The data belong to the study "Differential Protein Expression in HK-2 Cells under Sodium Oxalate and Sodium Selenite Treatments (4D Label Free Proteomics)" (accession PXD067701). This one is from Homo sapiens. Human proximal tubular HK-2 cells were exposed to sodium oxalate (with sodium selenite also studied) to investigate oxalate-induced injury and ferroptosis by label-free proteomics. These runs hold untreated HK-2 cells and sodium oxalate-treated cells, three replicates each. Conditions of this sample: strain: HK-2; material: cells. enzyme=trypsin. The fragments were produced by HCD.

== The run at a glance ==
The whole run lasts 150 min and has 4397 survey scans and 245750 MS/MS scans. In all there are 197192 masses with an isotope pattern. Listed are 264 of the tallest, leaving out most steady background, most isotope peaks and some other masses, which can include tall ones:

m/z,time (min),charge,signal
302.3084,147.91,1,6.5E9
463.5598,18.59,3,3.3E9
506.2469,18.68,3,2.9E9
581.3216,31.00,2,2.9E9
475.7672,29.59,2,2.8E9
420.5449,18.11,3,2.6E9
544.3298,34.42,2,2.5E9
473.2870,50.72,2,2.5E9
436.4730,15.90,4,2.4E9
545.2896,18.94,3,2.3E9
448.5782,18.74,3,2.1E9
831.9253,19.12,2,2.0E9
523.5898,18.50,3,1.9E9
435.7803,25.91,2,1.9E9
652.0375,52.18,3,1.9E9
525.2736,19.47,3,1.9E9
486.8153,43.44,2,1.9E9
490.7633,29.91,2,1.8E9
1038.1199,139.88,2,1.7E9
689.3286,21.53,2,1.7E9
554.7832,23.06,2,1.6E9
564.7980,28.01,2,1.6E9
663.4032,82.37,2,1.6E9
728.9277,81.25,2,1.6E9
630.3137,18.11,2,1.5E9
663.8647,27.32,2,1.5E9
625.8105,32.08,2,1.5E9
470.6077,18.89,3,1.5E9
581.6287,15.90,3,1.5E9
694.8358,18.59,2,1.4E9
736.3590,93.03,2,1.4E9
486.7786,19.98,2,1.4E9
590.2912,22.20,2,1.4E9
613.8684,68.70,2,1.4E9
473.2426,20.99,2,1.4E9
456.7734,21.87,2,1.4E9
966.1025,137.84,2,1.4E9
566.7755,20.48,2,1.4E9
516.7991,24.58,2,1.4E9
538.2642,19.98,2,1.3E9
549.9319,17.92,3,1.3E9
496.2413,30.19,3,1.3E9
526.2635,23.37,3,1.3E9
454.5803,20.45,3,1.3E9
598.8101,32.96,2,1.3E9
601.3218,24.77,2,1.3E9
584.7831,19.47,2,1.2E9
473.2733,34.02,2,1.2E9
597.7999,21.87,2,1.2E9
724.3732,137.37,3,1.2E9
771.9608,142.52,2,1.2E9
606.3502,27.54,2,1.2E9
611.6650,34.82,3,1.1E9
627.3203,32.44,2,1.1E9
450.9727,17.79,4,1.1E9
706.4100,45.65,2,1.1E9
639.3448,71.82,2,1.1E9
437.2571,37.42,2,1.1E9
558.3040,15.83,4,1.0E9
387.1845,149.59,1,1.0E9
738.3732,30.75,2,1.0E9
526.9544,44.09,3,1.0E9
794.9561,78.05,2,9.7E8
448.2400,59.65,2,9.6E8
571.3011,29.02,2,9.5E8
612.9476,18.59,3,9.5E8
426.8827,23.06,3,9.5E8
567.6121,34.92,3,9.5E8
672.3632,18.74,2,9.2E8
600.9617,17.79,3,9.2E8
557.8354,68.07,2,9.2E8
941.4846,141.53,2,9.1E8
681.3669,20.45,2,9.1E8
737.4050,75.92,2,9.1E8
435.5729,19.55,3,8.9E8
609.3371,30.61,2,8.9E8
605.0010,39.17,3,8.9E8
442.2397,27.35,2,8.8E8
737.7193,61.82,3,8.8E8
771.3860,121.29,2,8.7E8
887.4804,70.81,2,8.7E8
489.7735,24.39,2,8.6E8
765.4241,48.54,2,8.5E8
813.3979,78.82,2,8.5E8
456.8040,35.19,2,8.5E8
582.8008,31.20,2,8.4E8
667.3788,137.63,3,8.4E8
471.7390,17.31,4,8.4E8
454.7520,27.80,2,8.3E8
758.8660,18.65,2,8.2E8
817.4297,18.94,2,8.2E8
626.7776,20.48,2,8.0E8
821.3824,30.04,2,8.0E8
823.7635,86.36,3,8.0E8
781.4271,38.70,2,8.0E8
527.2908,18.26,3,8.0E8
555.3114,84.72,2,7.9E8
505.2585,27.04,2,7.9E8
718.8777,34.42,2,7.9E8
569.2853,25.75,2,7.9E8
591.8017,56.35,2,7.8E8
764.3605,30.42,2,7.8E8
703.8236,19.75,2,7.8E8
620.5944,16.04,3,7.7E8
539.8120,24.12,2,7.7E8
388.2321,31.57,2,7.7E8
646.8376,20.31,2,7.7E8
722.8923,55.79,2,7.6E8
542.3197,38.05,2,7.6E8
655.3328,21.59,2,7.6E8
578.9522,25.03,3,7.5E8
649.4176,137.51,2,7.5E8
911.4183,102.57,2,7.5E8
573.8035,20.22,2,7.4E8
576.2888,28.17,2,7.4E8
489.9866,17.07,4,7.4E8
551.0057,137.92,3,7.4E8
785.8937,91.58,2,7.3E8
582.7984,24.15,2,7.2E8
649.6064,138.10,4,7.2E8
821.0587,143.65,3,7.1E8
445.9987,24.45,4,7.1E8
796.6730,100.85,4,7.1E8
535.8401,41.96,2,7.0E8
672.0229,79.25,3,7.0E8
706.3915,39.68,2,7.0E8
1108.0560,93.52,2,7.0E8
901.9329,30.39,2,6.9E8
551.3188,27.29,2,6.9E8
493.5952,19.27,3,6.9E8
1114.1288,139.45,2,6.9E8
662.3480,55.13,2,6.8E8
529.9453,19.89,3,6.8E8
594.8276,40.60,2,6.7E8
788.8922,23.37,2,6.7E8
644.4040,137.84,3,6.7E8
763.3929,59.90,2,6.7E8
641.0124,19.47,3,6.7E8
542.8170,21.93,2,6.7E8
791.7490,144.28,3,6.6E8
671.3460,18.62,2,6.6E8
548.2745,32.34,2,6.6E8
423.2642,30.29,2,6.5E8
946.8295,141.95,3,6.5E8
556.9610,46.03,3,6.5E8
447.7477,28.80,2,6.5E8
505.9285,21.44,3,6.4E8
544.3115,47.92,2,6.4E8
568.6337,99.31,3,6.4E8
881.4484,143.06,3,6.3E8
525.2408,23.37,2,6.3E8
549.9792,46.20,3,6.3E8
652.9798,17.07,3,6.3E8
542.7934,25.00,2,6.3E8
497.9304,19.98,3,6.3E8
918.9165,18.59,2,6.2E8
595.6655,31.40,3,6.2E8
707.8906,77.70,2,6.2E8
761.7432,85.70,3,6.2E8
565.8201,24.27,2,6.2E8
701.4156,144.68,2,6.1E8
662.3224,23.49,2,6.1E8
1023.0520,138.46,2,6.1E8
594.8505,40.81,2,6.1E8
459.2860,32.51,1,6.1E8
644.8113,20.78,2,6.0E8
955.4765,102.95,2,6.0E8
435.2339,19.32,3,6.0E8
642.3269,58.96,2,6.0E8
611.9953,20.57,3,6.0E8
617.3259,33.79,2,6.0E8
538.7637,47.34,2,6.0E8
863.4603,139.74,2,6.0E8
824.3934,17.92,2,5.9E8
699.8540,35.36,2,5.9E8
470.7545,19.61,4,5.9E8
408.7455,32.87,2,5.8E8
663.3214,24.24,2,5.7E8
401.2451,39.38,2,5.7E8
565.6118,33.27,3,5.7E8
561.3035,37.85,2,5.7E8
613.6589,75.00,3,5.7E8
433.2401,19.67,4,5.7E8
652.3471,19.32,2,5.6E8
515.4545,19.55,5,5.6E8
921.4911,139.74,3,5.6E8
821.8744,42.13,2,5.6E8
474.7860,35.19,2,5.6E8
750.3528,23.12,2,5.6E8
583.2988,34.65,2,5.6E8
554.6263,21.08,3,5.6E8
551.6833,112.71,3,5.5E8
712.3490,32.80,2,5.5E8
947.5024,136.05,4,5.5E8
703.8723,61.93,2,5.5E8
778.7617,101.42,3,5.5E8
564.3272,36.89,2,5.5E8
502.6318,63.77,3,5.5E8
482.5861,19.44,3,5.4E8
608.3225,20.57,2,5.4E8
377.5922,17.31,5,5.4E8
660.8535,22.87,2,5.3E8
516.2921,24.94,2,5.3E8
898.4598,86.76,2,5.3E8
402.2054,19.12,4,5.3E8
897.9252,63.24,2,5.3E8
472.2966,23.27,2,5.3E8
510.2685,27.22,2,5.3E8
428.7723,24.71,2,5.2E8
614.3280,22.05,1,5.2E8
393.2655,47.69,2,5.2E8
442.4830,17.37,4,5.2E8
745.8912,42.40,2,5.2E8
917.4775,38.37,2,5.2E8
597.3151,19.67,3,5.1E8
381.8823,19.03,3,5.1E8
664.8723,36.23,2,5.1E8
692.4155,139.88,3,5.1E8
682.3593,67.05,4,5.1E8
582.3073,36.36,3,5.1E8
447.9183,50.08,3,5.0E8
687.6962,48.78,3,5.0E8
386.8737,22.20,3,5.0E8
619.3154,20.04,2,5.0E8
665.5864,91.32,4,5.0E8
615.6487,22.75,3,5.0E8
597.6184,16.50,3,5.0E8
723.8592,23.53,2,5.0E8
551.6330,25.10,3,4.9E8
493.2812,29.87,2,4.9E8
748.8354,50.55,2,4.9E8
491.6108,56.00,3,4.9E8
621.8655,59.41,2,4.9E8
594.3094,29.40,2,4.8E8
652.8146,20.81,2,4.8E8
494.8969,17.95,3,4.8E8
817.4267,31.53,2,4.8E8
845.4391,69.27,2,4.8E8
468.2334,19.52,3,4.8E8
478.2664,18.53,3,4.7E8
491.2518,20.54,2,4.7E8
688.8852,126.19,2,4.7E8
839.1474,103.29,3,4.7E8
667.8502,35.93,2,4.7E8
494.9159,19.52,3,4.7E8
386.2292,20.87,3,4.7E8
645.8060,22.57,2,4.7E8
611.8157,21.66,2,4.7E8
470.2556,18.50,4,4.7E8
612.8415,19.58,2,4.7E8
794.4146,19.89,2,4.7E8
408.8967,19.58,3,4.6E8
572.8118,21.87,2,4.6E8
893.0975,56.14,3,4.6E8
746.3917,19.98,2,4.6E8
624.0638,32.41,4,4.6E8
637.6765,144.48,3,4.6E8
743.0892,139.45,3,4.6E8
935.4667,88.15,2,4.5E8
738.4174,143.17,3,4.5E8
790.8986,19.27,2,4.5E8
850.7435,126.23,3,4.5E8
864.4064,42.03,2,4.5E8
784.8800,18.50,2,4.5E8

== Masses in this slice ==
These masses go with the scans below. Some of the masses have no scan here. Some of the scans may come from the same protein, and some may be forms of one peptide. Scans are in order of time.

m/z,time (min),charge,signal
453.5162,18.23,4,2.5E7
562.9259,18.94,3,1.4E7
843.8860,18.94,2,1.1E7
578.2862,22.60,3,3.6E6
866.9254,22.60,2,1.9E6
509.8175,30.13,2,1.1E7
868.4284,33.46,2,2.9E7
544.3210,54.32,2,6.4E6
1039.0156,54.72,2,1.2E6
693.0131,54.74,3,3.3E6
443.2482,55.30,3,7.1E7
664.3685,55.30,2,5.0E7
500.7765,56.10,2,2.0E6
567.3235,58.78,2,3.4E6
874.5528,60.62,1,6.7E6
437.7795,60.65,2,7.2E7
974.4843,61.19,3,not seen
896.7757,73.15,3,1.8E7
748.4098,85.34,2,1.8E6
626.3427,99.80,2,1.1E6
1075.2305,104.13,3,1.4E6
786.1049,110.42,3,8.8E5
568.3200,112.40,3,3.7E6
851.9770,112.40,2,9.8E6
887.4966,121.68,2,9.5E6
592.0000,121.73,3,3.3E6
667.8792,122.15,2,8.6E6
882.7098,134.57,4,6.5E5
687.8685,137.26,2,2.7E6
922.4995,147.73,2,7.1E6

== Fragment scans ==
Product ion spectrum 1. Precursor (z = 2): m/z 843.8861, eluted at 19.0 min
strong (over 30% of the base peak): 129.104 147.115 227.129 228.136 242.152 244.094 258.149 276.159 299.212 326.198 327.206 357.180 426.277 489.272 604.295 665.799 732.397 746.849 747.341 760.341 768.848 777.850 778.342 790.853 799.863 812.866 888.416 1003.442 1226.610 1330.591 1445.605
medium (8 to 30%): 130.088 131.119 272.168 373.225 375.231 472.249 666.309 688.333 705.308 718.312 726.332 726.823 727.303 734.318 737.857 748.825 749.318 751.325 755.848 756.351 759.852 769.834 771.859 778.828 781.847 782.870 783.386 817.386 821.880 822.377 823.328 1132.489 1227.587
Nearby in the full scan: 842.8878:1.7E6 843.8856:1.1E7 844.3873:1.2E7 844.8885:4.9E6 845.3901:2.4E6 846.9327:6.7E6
Best candidate: IQDPTEDAEAEDTPR
Confidence: near certain, 99%
Fragment annotation: y12+ = 1330.591 | y14-H2O++ = 778.342 | y13+ = 1445.605 | b3+ = 357.180 | y9+ = 1003.442 | b2+ = 242.152 | y8+ = 888.416 | y12++ = 665.799 | y6+ = 688.333 | y7+ = 817.386 | b6-H2O+ = 666.309 | y14-NH3++ = 778.828 | y3+ = 373.225 | y10+ = 1132.489

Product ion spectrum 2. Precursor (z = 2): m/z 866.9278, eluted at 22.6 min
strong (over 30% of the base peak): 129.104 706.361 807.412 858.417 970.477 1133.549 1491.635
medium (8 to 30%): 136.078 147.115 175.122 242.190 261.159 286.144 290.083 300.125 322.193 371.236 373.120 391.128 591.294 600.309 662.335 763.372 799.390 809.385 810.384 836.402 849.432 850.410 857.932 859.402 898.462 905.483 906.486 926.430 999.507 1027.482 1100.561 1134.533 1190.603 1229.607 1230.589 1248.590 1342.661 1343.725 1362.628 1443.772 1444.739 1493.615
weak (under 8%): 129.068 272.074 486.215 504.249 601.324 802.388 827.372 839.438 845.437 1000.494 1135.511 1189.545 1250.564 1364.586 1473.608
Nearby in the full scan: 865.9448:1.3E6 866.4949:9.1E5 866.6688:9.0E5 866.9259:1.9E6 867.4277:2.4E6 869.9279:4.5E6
Best candidate: IKENDYYTPTGEFR
Confidence: near certain, 99%
Fragment annotation: y6+ = 706.361 | y8+ = 970.477 | precursor-NH3++ = 858.417 | y9+ = 1133.549 | y7+ = 807.412 | precursor-H2O++ = 857.932 | y13++ = 810.384 | y11+ = 1362.628 | b2+ = 242.190 | y2+ = 322.193 | b3+ = 371.236 | b5+ = 600.309 | y1+ = 175.122 | y5-H2O+ = 591.294 | Y immonium = 136.078 | b6+ = 763.372 | b8+ = 1027.482 | b7+ = 926.430

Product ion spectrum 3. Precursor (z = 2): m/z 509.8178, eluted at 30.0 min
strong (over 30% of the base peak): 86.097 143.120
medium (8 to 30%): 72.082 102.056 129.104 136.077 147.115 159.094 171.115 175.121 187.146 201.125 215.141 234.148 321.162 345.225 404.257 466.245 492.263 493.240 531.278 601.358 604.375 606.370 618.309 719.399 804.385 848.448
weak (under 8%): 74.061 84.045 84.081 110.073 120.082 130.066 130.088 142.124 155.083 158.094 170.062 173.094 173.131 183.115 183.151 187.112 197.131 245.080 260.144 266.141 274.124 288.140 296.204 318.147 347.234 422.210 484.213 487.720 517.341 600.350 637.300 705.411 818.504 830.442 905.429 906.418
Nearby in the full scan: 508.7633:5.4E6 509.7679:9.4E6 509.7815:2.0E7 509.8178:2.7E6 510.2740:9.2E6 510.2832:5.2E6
Best candidate: TSLISVAVTK
Confidence: toss-up, 50%
Not ruled out: STIIISGISK - long shot, 15%; TLSISVAVTK - long shot, 5%
Fragment annotation for the leading candidate: L/I immonium = 86.097 | V immonium = 72.082 | y1+ = 147.115 | y1-H2O+ = 129.104 | y6+ = 604.375 | b6+ = 601.358 | a1+ = 74.061 | K-NH3 immonium = 84.081 | y1-NH3+ = 130.088 | y3+ = 347.234 | y5+ = 517.341

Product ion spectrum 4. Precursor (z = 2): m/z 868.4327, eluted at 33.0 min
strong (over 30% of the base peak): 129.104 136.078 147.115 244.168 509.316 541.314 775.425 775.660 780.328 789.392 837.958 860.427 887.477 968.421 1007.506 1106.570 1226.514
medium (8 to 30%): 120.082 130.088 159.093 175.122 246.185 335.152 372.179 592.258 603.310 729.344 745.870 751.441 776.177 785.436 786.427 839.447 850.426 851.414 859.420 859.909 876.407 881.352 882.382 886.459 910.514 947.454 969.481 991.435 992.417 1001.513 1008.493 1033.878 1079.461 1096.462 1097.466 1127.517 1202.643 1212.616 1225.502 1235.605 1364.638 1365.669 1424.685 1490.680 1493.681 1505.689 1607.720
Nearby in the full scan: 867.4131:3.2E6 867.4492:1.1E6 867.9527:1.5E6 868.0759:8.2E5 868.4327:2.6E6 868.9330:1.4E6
Best candidate: KNEEEVFAWNNEVK
Confidence: near certain, 99%
Fragment annotation: y1-H2O+ = 129.104 | y7+ = 860.427 | y8+ = 1007.506 | y6+ = 789.392 | y9+ = 1106.570 | y1+ = 147.115 | precursor-NH3++ = 859.909 | b8+ = 947.454 | precursor-H2O++ = 859.420 | y13+ = 1607.720 | y5+ = 603.310 | y2+ = 246.185 | b6+ = 729.344 | y12+ = 1493.681 | b7+ = 876.407 | y10+ = 1235.605 | W immonium = 159.093 | b12+ = 1490.680 | y11+ = 1364.638 | y1-NH3+ = 130.088 | F immonium = 120.082

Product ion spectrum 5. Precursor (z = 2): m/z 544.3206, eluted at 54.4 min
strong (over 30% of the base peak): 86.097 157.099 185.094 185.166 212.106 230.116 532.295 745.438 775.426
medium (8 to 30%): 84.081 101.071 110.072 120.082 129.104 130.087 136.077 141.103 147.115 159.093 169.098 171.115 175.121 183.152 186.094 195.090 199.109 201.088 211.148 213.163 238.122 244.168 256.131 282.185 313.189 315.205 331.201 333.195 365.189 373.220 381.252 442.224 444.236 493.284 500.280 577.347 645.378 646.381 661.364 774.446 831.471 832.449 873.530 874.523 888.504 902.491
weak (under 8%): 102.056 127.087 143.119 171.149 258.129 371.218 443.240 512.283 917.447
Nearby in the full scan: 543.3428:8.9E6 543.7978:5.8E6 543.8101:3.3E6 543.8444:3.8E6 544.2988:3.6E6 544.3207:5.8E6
Best candidate: ASALPALVMSK
Confidence: near certain, 99%
Fragment annotation: L/I immonium = 86.097 | y7+ = 745.438 | b3-H2O+ = 212.106 | b3+ = 230.116 | y1+ = 147.115 | y1-H2O+ = 129.104 | b6-H2O+ = 493.284 | y7++ = 373.220 | PALV internal = 381.252 | ALP internal = 282.185 | K-NH3 immonium = 84.081 | y10-NH3++ = 500.280 | y3+ = 365.189 | y5+ = 577.347 | y1-NH3+ = 130.087

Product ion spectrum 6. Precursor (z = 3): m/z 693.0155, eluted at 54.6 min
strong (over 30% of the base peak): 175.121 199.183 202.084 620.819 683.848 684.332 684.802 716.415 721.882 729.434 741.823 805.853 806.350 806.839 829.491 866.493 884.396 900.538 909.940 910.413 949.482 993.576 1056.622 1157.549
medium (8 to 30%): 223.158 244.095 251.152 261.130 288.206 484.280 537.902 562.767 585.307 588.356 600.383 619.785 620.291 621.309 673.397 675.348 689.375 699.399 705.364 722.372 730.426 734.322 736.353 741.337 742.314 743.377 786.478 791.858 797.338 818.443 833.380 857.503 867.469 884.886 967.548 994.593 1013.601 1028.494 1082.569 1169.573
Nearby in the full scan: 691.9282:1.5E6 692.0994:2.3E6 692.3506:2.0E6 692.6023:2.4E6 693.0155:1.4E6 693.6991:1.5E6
Best candidate: SNYNLPMHK[Carbamyl]MINTDLSR
Confidence: toss-up, 40%
Fragment annotation: y1+ = 175.121 | y10-NH3++ = 620.819 | b2+ = 202.084 | y8+ = 949.482 | y6+ = 705.364 | y12++ = 743.377 | y7+ = 818.443

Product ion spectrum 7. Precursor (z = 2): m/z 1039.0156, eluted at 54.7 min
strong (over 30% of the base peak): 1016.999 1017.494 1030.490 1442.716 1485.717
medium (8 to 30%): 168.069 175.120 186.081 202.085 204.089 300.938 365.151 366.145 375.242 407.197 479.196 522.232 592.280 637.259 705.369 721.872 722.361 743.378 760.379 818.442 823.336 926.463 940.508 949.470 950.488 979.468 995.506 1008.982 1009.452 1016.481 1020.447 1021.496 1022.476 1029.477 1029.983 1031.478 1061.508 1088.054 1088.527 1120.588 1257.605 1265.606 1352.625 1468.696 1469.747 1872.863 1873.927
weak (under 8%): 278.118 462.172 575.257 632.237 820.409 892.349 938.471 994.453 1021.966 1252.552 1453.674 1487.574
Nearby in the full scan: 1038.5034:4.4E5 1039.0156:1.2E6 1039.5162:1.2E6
Best candidate: SNYNLPMHK[Carbamyl]MINTDLSR
Confidence: likely, 75%
Fragment annotation: precursor-NH3++ = 1030.490 | y12+ = 1485.717 | y12++ = 743.378 | y1+ = 175.120 | b12-H2O+ = 1468.696 | b4+ = 479.196 | b5+ = 592.280 | y8+ = 949.470 | y16++ = 995.506 | b2+ = 202.085 | y7+ = 818.442 | y9+ = 1120.588 | y3+ = 375.242 | y6+ = 705.369 | b3+ = 365.151 | y15++ = 938.471 | b4-NH3+ = 462.172 | b5-NH3+ = 575.257

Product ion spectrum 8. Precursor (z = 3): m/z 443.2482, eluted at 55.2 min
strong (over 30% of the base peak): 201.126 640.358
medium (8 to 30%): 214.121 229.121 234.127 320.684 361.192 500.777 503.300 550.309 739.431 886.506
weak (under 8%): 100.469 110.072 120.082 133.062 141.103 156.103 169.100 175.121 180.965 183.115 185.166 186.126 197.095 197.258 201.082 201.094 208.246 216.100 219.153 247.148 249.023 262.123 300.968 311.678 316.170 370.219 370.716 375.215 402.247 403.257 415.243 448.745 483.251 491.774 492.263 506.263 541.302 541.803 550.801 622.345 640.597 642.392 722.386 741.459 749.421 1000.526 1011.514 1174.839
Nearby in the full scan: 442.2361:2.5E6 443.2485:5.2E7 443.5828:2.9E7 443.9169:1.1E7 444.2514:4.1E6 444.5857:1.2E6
Best candidate: DIVNFVHTNLR
Confidence: near certain, 99%
Fragment annotation: a2+ = 201.126 | y5+ = 640.358 | VN internal = 214.121 | y6+ = 739.431 | y8++ = 500.777 | VNF internal = 361.192 | y4+ = 503.300 | b2+ = 229.121 | y5++ = 320.684 | y9++ = 550.309 | y7+ = 886.506 | NF-CO internal = 234.127 | H immonium = 110.072 | y5-H2O++ = 311.678 | F immonium = 120.082 | NF internal = 262.123 | y1+ = 175.121 | y6++ = 370.219 | y8-NH3++ = 492.263 | y9-NH3++ = 541.803 | y3+ = 402.247 | y5-H2O+ = 622.345 | FV-CO internal = 219.153 | y9-H2O++ = 541.302 | y8-H2O++ = 491.774 | VN-CO internal = 186.126 | FV internal = 247.148 | TN internal = 216.100

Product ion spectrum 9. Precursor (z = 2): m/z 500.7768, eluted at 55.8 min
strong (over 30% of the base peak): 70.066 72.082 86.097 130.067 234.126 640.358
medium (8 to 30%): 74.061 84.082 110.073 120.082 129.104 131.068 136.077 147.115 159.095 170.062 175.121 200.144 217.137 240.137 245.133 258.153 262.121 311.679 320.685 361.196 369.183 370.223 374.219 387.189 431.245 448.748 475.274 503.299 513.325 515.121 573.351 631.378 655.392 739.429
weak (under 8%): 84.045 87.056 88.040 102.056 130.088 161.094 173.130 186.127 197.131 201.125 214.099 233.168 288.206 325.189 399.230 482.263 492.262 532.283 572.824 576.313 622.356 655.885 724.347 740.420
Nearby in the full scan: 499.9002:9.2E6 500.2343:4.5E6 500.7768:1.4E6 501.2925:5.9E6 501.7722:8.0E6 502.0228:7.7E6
Compared with scan 8, this peptide measures about 327.18 Da lighter. Recurring here: scan 8's y1+, y4+, y5+, y5++, y6+ and y6++.
Best candidate: NFVHTNLR
Confidence: near certain, 98%
Fragment annotation: L/I immonium = 86.097 | y5+ = 640.358 | a2+ = 234.126 | V immonium = 72.082 | F immonium = 120.082 | b2+ = 262.121 | y1+ = 175.121 | y4+ = 503.299 | y6+ = 739.429 | H immonium = 110.073 | y5++ = 320.685 | y6++ = 370.223 | b3+ = 361.196 | T immonium = 74.061 | y5-H2O++ = 311.679 | y2+ = 288.206 | a1+ = 87.056 | precursor-NH3++ = 492.262 | y5-H2O+ = 622.356

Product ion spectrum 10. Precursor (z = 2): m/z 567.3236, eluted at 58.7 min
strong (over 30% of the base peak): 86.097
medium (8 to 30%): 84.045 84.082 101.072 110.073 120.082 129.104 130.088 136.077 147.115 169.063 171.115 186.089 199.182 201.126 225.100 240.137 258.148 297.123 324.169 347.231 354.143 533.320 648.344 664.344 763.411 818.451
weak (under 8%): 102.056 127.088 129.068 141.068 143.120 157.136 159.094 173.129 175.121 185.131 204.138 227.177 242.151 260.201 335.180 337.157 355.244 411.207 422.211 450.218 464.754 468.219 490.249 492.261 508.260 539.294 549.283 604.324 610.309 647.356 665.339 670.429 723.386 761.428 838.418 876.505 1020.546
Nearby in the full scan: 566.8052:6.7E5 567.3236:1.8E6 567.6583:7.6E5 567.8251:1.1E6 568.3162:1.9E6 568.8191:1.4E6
Best candidate: LGSLVSLEMGK
Confidence: near certain, 99%
Fragment annotation: L/I immonium = 86.097 | y1+ = 147.115 | y6+ = 664.344 | y1-H2O+ = 129.104 | y7+ = 763.411 | K-NH3 immonium = 84.082 | E-H2O immonium = 84.045 | b2+ = 171.115 | b3+ = 258.148 | y1-NH3+ = 130.088 | b3-H2O+ = 240.137 | E immonium = 102.056 | y10+ = 1020.546 | y3+ = 335.180 | b7+ = 670.429 | y2+ = 204.138 | a2+ = 143.120 | y8+ = 876.505

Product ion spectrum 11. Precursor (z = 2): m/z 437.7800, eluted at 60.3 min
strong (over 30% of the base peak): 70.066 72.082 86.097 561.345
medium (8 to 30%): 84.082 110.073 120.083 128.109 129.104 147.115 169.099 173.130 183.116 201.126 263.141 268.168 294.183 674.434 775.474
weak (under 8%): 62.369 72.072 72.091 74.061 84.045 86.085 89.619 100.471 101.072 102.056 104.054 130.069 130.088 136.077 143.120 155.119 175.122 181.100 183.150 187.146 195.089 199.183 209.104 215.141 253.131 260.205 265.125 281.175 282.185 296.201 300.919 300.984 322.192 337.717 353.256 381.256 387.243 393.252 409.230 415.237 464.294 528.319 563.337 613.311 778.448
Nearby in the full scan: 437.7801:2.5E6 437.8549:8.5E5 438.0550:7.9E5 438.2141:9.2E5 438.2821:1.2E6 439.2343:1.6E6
Best candidate: VTLPAVFK
Confidence: near certain, 99%
Fragment annotation: L/I immonium = 86.097 | V immonium = 72.082 | y5+ = 561.345 | P immonium = 70.066 | a2+ = 173.130 | b2+ = 201.126 | b2-H2O+ = 183.116 | y6+ = 674.434 | y1-H2O+ = 129.104 | y2+ = 294.183 | K-NH3 immonium = 84.082 | y1+ = 147.115 | y7+ = 775.474 | PAV internal = 268.168 | F immonium = 120.083 | PA internal = 169.099 | y5++ = 281.175 | y3+ = 393.252 | TL-CO internal = 187.146 | y1-NH3+ = 130.088 | b3-H2O+ = 296.201 | y4+ = 464.294 | TL internal = 215.141 | PAVF internal = 415.237 | T immonium = 74.061 | LPAV internal = 381.256 | y6++ = 337.717 | LPA internal = 282.185

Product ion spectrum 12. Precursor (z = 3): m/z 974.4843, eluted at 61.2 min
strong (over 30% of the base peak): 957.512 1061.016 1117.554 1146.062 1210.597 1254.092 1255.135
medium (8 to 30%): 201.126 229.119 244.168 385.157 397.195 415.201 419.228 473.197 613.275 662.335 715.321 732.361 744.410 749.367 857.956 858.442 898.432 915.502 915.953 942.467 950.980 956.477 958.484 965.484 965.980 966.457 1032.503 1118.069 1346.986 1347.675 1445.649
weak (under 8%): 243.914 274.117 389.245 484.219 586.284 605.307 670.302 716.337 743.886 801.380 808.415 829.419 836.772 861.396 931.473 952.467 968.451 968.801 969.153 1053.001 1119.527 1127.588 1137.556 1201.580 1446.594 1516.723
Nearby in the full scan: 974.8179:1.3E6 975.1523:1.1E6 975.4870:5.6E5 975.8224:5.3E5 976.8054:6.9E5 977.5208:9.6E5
Best candidate: EVWSEGLGYADVENRVPC[Carbamidomethyl]KPETVMR
Confidence: near certain, 99%
Fragment annotation: y18++ = 1061.016 | y20++ = 1146.062 | y22++ = 1254.092 | y9+ = 1117.554 | y21++ = 1210.597 | y17++ = 1032.503 | y14++ = 857.956 | a2+ = 201.126 | y16++ = 950.980 | y23+++ = 898.432 | b17-H2O++ = 942.467 | b3-H2O+ = 397.195 | y6+ = 732.361 | b3+ = 415.201 | b2+ = 229.119 | y20-NH3++ = 1137.556 | b7+ = 801.380 | y13++ = 808.415 | b4-H2O+ = 484.219 | precursor-H2O+++ = 968.451 | y12++ = 743.886 | precursor-NH3+++ = 968.801 | y21-H2O++ = 1201.580

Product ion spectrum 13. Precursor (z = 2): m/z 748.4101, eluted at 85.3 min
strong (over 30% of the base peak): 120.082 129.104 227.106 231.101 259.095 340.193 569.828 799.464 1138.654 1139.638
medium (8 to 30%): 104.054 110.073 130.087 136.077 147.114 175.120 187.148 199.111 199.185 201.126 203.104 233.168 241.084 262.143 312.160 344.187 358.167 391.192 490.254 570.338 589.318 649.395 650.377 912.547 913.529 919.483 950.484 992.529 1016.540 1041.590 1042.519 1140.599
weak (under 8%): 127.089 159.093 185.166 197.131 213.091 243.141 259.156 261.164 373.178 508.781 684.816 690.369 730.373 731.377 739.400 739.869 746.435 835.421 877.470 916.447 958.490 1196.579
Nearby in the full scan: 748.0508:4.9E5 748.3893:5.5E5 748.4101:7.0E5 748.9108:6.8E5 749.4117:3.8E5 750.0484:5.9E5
Best candidate: EEVPELPLVVEDK
Confidence: near certain, 99%
Fragment annotation: b2+ = 259.095 | y10+ = 1138.654 | y7+ = 799.464 | a2+ = 231.101 | PE internal = 227.106 | y10++ = 569.828 | y1-H2O+ = 129.104 | PEL internal = 340.193 | y8+ = 912.547 | b2-H2O+ = 241.084 | y1+ = 147.114 | y9+ = 1041.590 | PE-CO internal = 199.111 | b3+ = 358.167 | y4+ = 490.254 | PELPLV internal = 649.395 | y5+ = 589.318 | y2+ = 262.143 | y3+ = 391.192 | y1-NH3+ = 130.087 | y3-H2O+ = 373.178 | VP internal = 197.131 | precursor-H2O++ = 739.400

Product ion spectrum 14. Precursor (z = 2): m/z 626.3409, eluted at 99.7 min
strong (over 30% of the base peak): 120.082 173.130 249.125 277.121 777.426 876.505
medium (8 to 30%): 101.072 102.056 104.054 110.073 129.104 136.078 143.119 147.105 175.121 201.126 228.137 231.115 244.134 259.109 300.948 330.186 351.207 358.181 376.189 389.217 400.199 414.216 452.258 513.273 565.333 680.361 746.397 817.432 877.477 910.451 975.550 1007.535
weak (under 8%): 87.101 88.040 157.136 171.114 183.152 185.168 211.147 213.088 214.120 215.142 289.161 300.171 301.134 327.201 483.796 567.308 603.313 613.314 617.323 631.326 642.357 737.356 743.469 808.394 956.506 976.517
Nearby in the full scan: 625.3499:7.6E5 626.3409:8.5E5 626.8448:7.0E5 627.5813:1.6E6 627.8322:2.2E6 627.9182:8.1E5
Best candidate: EFVVPDLTGFK
Confidence: near certain, 99%
Fragment annotation: y7+ = 777.426 | b2+ = 277.121 | F immonium = 120.082 | y8+ = 876.505 | a2+ = 249.125 | y1-H2O+ = 129.104 | b3+ = 376.189 | b3-H2O+ = 358.181 | y9+ = 975.550 | a1+ = 102.056 | y7++ = 389.217 | y5+ = 565.333 | b2-H2O+ = 259.109 | y4+ = 452.258 | y6+ = 680.361 | y3+ = 351.207 | LT internal = 215.142 | PD internal = 213.088 | D immonium = 88.040 | precursor-H2O++ = 617.323

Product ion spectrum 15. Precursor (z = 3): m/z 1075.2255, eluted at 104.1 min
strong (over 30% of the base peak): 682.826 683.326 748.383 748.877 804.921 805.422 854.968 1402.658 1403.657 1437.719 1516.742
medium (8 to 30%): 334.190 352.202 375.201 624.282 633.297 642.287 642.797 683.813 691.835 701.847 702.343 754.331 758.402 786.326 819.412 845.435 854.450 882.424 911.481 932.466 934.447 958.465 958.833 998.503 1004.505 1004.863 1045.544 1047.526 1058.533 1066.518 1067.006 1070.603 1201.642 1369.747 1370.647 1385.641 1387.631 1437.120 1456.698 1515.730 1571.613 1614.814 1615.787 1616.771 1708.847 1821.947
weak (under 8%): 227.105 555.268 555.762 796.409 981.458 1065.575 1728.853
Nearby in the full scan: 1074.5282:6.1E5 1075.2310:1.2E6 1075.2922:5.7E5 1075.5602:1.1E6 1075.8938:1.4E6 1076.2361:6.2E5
Best candidate: no confident match

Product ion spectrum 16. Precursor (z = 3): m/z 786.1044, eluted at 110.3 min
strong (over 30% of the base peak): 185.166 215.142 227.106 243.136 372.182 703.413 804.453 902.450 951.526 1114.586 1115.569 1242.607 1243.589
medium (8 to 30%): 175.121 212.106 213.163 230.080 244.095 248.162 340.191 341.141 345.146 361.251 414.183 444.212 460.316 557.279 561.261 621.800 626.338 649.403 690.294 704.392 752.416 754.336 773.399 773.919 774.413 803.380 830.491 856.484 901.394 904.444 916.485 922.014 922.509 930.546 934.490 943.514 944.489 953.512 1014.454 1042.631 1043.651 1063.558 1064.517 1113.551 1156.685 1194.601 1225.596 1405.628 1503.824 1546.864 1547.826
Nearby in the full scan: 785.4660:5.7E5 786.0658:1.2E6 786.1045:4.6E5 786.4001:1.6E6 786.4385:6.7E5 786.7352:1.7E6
Best candidate: no confident match

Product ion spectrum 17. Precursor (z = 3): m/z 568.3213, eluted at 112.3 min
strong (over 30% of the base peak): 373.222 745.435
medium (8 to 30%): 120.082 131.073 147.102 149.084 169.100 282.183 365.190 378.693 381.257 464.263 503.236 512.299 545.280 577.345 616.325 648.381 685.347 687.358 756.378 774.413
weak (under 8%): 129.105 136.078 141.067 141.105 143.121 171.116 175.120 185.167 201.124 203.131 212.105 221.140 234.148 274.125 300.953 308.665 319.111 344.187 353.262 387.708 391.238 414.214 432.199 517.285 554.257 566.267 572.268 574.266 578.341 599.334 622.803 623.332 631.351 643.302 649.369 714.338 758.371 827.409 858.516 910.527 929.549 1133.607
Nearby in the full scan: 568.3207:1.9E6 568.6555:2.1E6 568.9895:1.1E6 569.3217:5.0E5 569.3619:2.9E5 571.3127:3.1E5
Against scan 5, the neutral mass is about 615.32 Da heavier. Shared peaks include that scan's y3+, y5+, y7+ and y7++.
Best candidate: IC[Carbamidomethyl]SALAASALPALVMSK
Confidence: near certain, 99%
Fragment annotation: y7+ = 745.435 | y7++ = 373.222 | ALP internal = 282.183 | b8-H2O+ = 756.378 | y3+ = 365.190 | PALV internal = 381.257 | PA internal = 169.100 | b6+ = 616.325 | y5+ = 577.345 | y6+ = 648.381 | y4+ = 464.263 | PALVM internal = 512.299 | b7+ = 687.358 | b5+ = 545.280 | b4+ = 432.199 | y2+ = 234.148 | y8+ = 858.516 | y9+ = 929.549 | y1-H2O+ = 129.105 | b9-H2O+ = 827.409 | C[Carbamidomethyl]SA internal = 319.111 | PA-CO internal = 141.105 | y6-NH3+ = 631.351 | a5+ = 517.285 | b2+ = 274.125

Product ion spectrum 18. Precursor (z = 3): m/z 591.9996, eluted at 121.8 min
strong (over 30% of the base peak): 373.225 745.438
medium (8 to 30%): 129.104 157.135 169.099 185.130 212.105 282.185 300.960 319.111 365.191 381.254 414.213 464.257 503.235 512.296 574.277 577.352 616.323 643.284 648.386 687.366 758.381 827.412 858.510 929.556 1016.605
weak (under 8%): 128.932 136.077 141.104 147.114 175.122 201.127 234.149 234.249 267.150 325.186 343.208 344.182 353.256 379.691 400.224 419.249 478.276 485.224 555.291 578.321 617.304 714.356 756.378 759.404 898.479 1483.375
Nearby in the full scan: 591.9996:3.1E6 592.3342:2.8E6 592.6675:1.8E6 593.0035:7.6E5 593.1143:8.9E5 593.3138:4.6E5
Against scan 17, the neutral mass is about 71.03 Da heavier. Recurring here: that scan's y3+, y4+, y5+, y6+, y7+, y7++, y8+ and y9+. Shifted by that mass: that scan's b4+ to 503.235 (b5+ here), b5+ to 616.323 (b6+ here), b6+ to 687.366 (b7+ here), b7+ to 758.381 (b8+ here).
Best candidate: AIC[Carbamidomethyl]SALAASALPALVMSK
Confidence: near certain, 99%
Fragment annotation: y7+ = 745.438 | y7++ = 373.225 | a2+ = 157.135 | b7+ = 687.366 | b9-H2O+ = 827.412 | ALP internal = 282.185 | y3+ = 365.191 | b6+ = 616.323 | b5+ = 503.235 | y4+ = 464.257 | y6+ = 648.386 | PA internal = 169.099 | b8+ = 758.381 | PALVM internal = 512.296 | y8+ = 858.510 | b2+ = 185.130 | PALV internal = 381.254 | C[Carbamidomethyl]SA internal = 319.111 | y1-H2O+ = 129.104 | y10+ = 1016.605 | y5+ = 577.352 | y9+ = 929.556 | y1+ = 147.114 | y2+ = 234.149 | b5-H2O+ = 485.224 | PA-CO internal = 141.104

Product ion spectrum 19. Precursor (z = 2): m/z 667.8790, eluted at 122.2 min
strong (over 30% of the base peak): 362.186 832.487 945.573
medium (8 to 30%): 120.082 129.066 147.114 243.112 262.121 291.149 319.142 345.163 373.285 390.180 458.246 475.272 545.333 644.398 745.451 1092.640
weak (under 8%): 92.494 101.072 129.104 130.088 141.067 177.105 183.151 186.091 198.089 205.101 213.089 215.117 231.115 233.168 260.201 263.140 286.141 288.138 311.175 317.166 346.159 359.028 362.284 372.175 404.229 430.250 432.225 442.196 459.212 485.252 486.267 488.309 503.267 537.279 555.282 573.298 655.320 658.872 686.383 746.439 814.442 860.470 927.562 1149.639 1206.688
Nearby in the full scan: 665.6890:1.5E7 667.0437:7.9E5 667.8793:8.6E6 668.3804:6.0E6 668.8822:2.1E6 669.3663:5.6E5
Best candidate: AGGGFLSTVGDLLK
Confidence: near certain, 99%
Fragment annotation: y8+ = 832.487 | y9+ = 945.573 | a5+ = 362.186 | y7+ = 745.451 | F immonium = 120.082 | y5+ = 545.333 | b5+ = 390.180 | b4+ = 243.112 | a6+ = 475.272 | y6+ = 644.398 | y1+ = 147.114 | y10+ = 1092.640 | GGF internal = 262.121 | GGGF internal = 319.142 | b2+ = 129.066 | y3+ = 373.285 | y2+ = 260.201 | b6+ = 503.267 | a4+ = 215.117 | y1-NH3+ = 130.088 | y1-H2O+ = 129.104 | GDL internal = 286.141 | b3+ = 186.091 | GF-CO internal = 177.105 | a2+ = 101.072 | b6-H2O+ = 485.252 | y12+ = 1206.688 | GF internal = 205.101 | y9-H2O+ = 927.562 | y4+ = 488.309 | b5-H2O+ = 372.175 | precursor-H2O++ = 658.872

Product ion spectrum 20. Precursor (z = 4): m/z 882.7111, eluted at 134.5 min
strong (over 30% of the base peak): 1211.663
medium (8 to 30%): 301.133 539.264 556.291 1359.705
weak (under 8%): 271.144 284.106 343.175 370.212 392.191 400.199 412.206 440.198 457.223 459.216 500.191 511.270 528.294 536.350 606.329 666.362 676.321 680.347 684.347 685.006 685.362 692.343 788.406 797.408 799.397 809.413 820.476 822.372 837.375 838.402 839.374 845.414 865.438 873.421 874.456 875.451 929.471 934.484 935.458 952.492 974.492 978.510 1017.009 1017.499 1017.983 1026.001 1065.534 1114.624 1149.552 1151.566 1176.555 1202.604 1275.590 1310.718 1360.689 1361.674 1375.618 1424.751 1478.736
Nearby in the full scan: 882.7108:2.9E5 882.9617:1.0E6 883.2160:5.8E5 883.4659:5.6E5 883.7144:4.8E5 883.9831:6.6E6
Best candidate: LSEELLDKWLSYPETQHVPLSQHMLGFAMK
Confidence: very likely, 90%
Fragment annotation: y12+ = 1359.705 | y18++ = 1026.001 | y18-NH3++ = 1017.499 | y12++ = 680.347 | y18+++ = 684.347 | b22+++ = 865.438 | y7+ = 797.408 | y6+ = 666.362 | y18-H2O++ = 1017.009 | b4+ = 459.216 | y25++ = 1478.736 | y10+ = 1149.552

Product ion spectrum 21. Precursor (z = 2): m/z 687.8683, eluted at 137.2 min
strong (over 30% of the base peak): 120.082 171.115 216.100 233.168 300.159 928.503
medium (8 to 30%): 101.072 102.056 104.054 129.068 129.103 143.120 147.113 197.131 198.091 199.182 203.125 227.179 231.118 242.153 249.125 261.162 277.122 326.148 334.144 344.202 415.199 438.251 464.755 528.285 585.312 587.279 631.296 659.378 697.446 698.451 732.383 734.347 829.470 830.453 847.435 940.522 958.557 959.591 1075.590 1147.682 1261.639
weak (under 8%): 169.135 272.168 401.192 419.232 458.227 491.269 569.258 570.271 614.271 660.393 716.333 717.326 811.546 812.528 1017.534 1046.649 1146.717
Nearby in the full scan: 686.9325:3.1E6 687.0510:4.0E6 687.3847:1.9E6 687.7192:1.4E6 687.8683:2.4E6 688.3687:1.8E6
Best candidate: IGEFPVFFFGSK
Confidence: near certain, 99%
Fragment annotation: F immonium = 120.082 | y8+ = 928.503 | b3+ = 300.159 | b2+ = 171.115 | y6+ = 732.383 | E immonium = 102.056 | y5+ = 585.312 | GEF internal = 334.144 | y11+ = 1261.639 | y8++ = 464.755 | y1+ = 147.113 | y1-H2O+ = 129.103 | FPV internal = 344.202 | a2+ = 143.120 | FPVF internal = 491.269

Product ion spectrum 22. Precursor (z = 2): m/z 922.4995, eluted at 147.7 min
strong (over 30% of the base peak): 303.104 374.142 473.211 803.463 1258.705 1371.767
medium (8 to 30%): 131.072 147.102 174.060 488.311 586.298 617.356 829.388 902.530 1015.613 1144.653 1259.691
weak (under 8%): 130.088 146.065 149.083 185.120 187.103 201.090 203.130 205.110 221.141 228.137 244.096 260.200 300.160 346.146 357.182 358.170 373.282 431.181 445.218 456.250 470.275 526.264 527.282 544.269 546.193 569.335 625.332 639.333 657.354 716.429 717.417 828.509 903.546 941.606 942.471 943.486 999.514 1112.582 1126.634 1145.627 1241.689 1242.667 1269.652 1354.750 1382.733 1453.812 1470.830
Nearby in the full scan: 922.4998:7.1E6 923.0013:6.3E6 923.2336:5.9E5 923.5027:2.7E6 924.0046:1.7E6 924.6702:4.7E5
Best candidate: [Acetyl]-MEAVLNELVSVEDLLK
Confidence: near certain, 99%
Fragment annotation: b3+ = 374.142 | b2+ = 303.104 | b4+ = 473.211 | y7+ = 803.463 | y11+ = 1258.705 | b7+ = 829.388 | y8+ = 902.530 | y9+ = 1015.613 | b1+ = 174.060 | b5+ = 586.298 | y10+ = 1144.653 | y5+ = 617.356 | y4+ = 488.311 | LNE internal = 357.182 | y6+ = 716.429 | y12-NH3+ = 1354.750 | y2+ = 260.200 | y11-NH3+ = 1241.689 | y3+ = 373.282 | VLNE internal = 456.250 | EA internal = 201.090 | a1+ = 146.065 | a4+ = 445.218 | SVED internal = 431.181 | a3+ = 346.146 | y1-NH3+ = 130.088 | LN internal = 228.137 | y10-H2O+ = 1126.634 | b8+ = 942.471 | NE internal = 244.096 | EAV internal = 300.160

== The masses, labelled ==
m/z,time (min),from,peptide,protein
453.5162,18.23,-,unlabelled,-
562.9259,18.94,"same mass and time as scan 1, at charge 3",IQDPTEDAEAEDTPR,NSD2
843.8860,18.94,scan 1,IQDPTEDAEAEDTPR,NSD2
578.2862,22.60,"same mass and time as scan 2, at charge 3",IKENDYYTPTGEFR,STT3A
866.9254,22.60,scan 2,IKENDYYTPTGEFR,STT3A
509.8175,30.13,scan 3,TSLISVAVTK (uncertain),"ALDH7A1, if the peptide is right"
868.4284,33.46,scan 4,KNEEEVFAWNNEVK,ALDH7A1
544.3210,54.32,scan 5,ASALPALVMSK,RPL4
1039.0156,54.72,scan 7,SNYNLPMHK[Carbamyl]MINTDLSR (uncertain),"RPL4, if the peptide is right"
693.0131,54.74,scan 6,SNYNLPMHK[Carbamyl]MINTDLSR (only a guess),"RPL4, if the peptide is right"
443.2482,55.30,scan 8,DIVNFVHTNLR,RPL4
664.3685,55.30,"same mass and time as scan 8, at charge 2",DIVNFVHTNLR,RPL4
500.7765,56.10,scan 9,NFVHTNLR,RPL4
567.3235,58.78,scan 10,LGSLVSLEMGK,ALDH7A1
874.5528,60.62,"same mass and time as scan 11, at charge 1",VTLPAVFK,RPL4
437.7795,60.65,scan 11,VTLPAVFK,RPL4
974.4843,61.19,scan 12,EVWSEGLGYADVENRVPC[Carbamidomethyl]KPETVMR,LACTB
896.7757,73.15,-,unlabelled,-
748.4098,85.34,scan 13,EEVPELPLVVEDK,RPL4
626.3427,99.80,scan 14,EFVVPDLTGFK,MRPL41
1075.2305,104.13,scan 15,unlabelled,-
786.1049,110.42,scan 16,unlabelled,-
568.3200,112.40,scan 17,IC[Carbamidomethyl]SALAASALPALVMSK,RPL4
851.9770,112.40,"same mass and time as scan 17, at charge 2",IC[Carbamidomethyl]SALAASALPALVMSK,RPL4
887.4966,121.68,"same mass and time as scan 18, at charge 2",AIC[Carbamidomethyl]SALAASALPALVMSK,RPL4
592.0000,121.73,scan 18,AIC[Carbamidomethyl]SALAASALPALVMSK,RPL4
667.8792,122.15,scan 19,AGGGFLSTVGDLLK,LACTB
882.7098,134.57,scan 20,LSEELLDKWLSYPETQHVPLSQHMLGFAMK,CYP20A1
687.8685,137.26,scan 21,IGEFPVFFFGSK,NSD2
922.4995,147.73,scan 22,[Acetyl]-MEAVLNELVSVEDLLK,FIS1

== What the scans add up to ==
- Scans 1 and 21: 2 peptides of Histone-lysine N-methyltransferase NSD2 (NSD2, O96028). These scans cover residues 532-546 and 915-926 of its 1365 residues.
- Scans 4 and 10: 2 peptides of Alpha-aminoadipic semialdehyde dehydrogenase (ALDH7A1, P49419). These scans cover residues 128-138 and 439-452 of its 539 residues. Scan 3 may belong here too.
- Scans 5, 8, 9, 11, 13, 17 and 18: 7 peptides of Large ribosomal subunit protein uL4 (RPL4, P36578). These scans cover residues 22-29, 35-45, 123-140 and 145-157 of its 427 residues. Scans 6 and 7 may belong here too.
- Scans 12 and 19: 2 peptides of Serine beta-lactamase-like protein LACTB, mitochondrial (LACTB, P83111). These scans cover residues 137-161 and 396-409 of its 547 residues.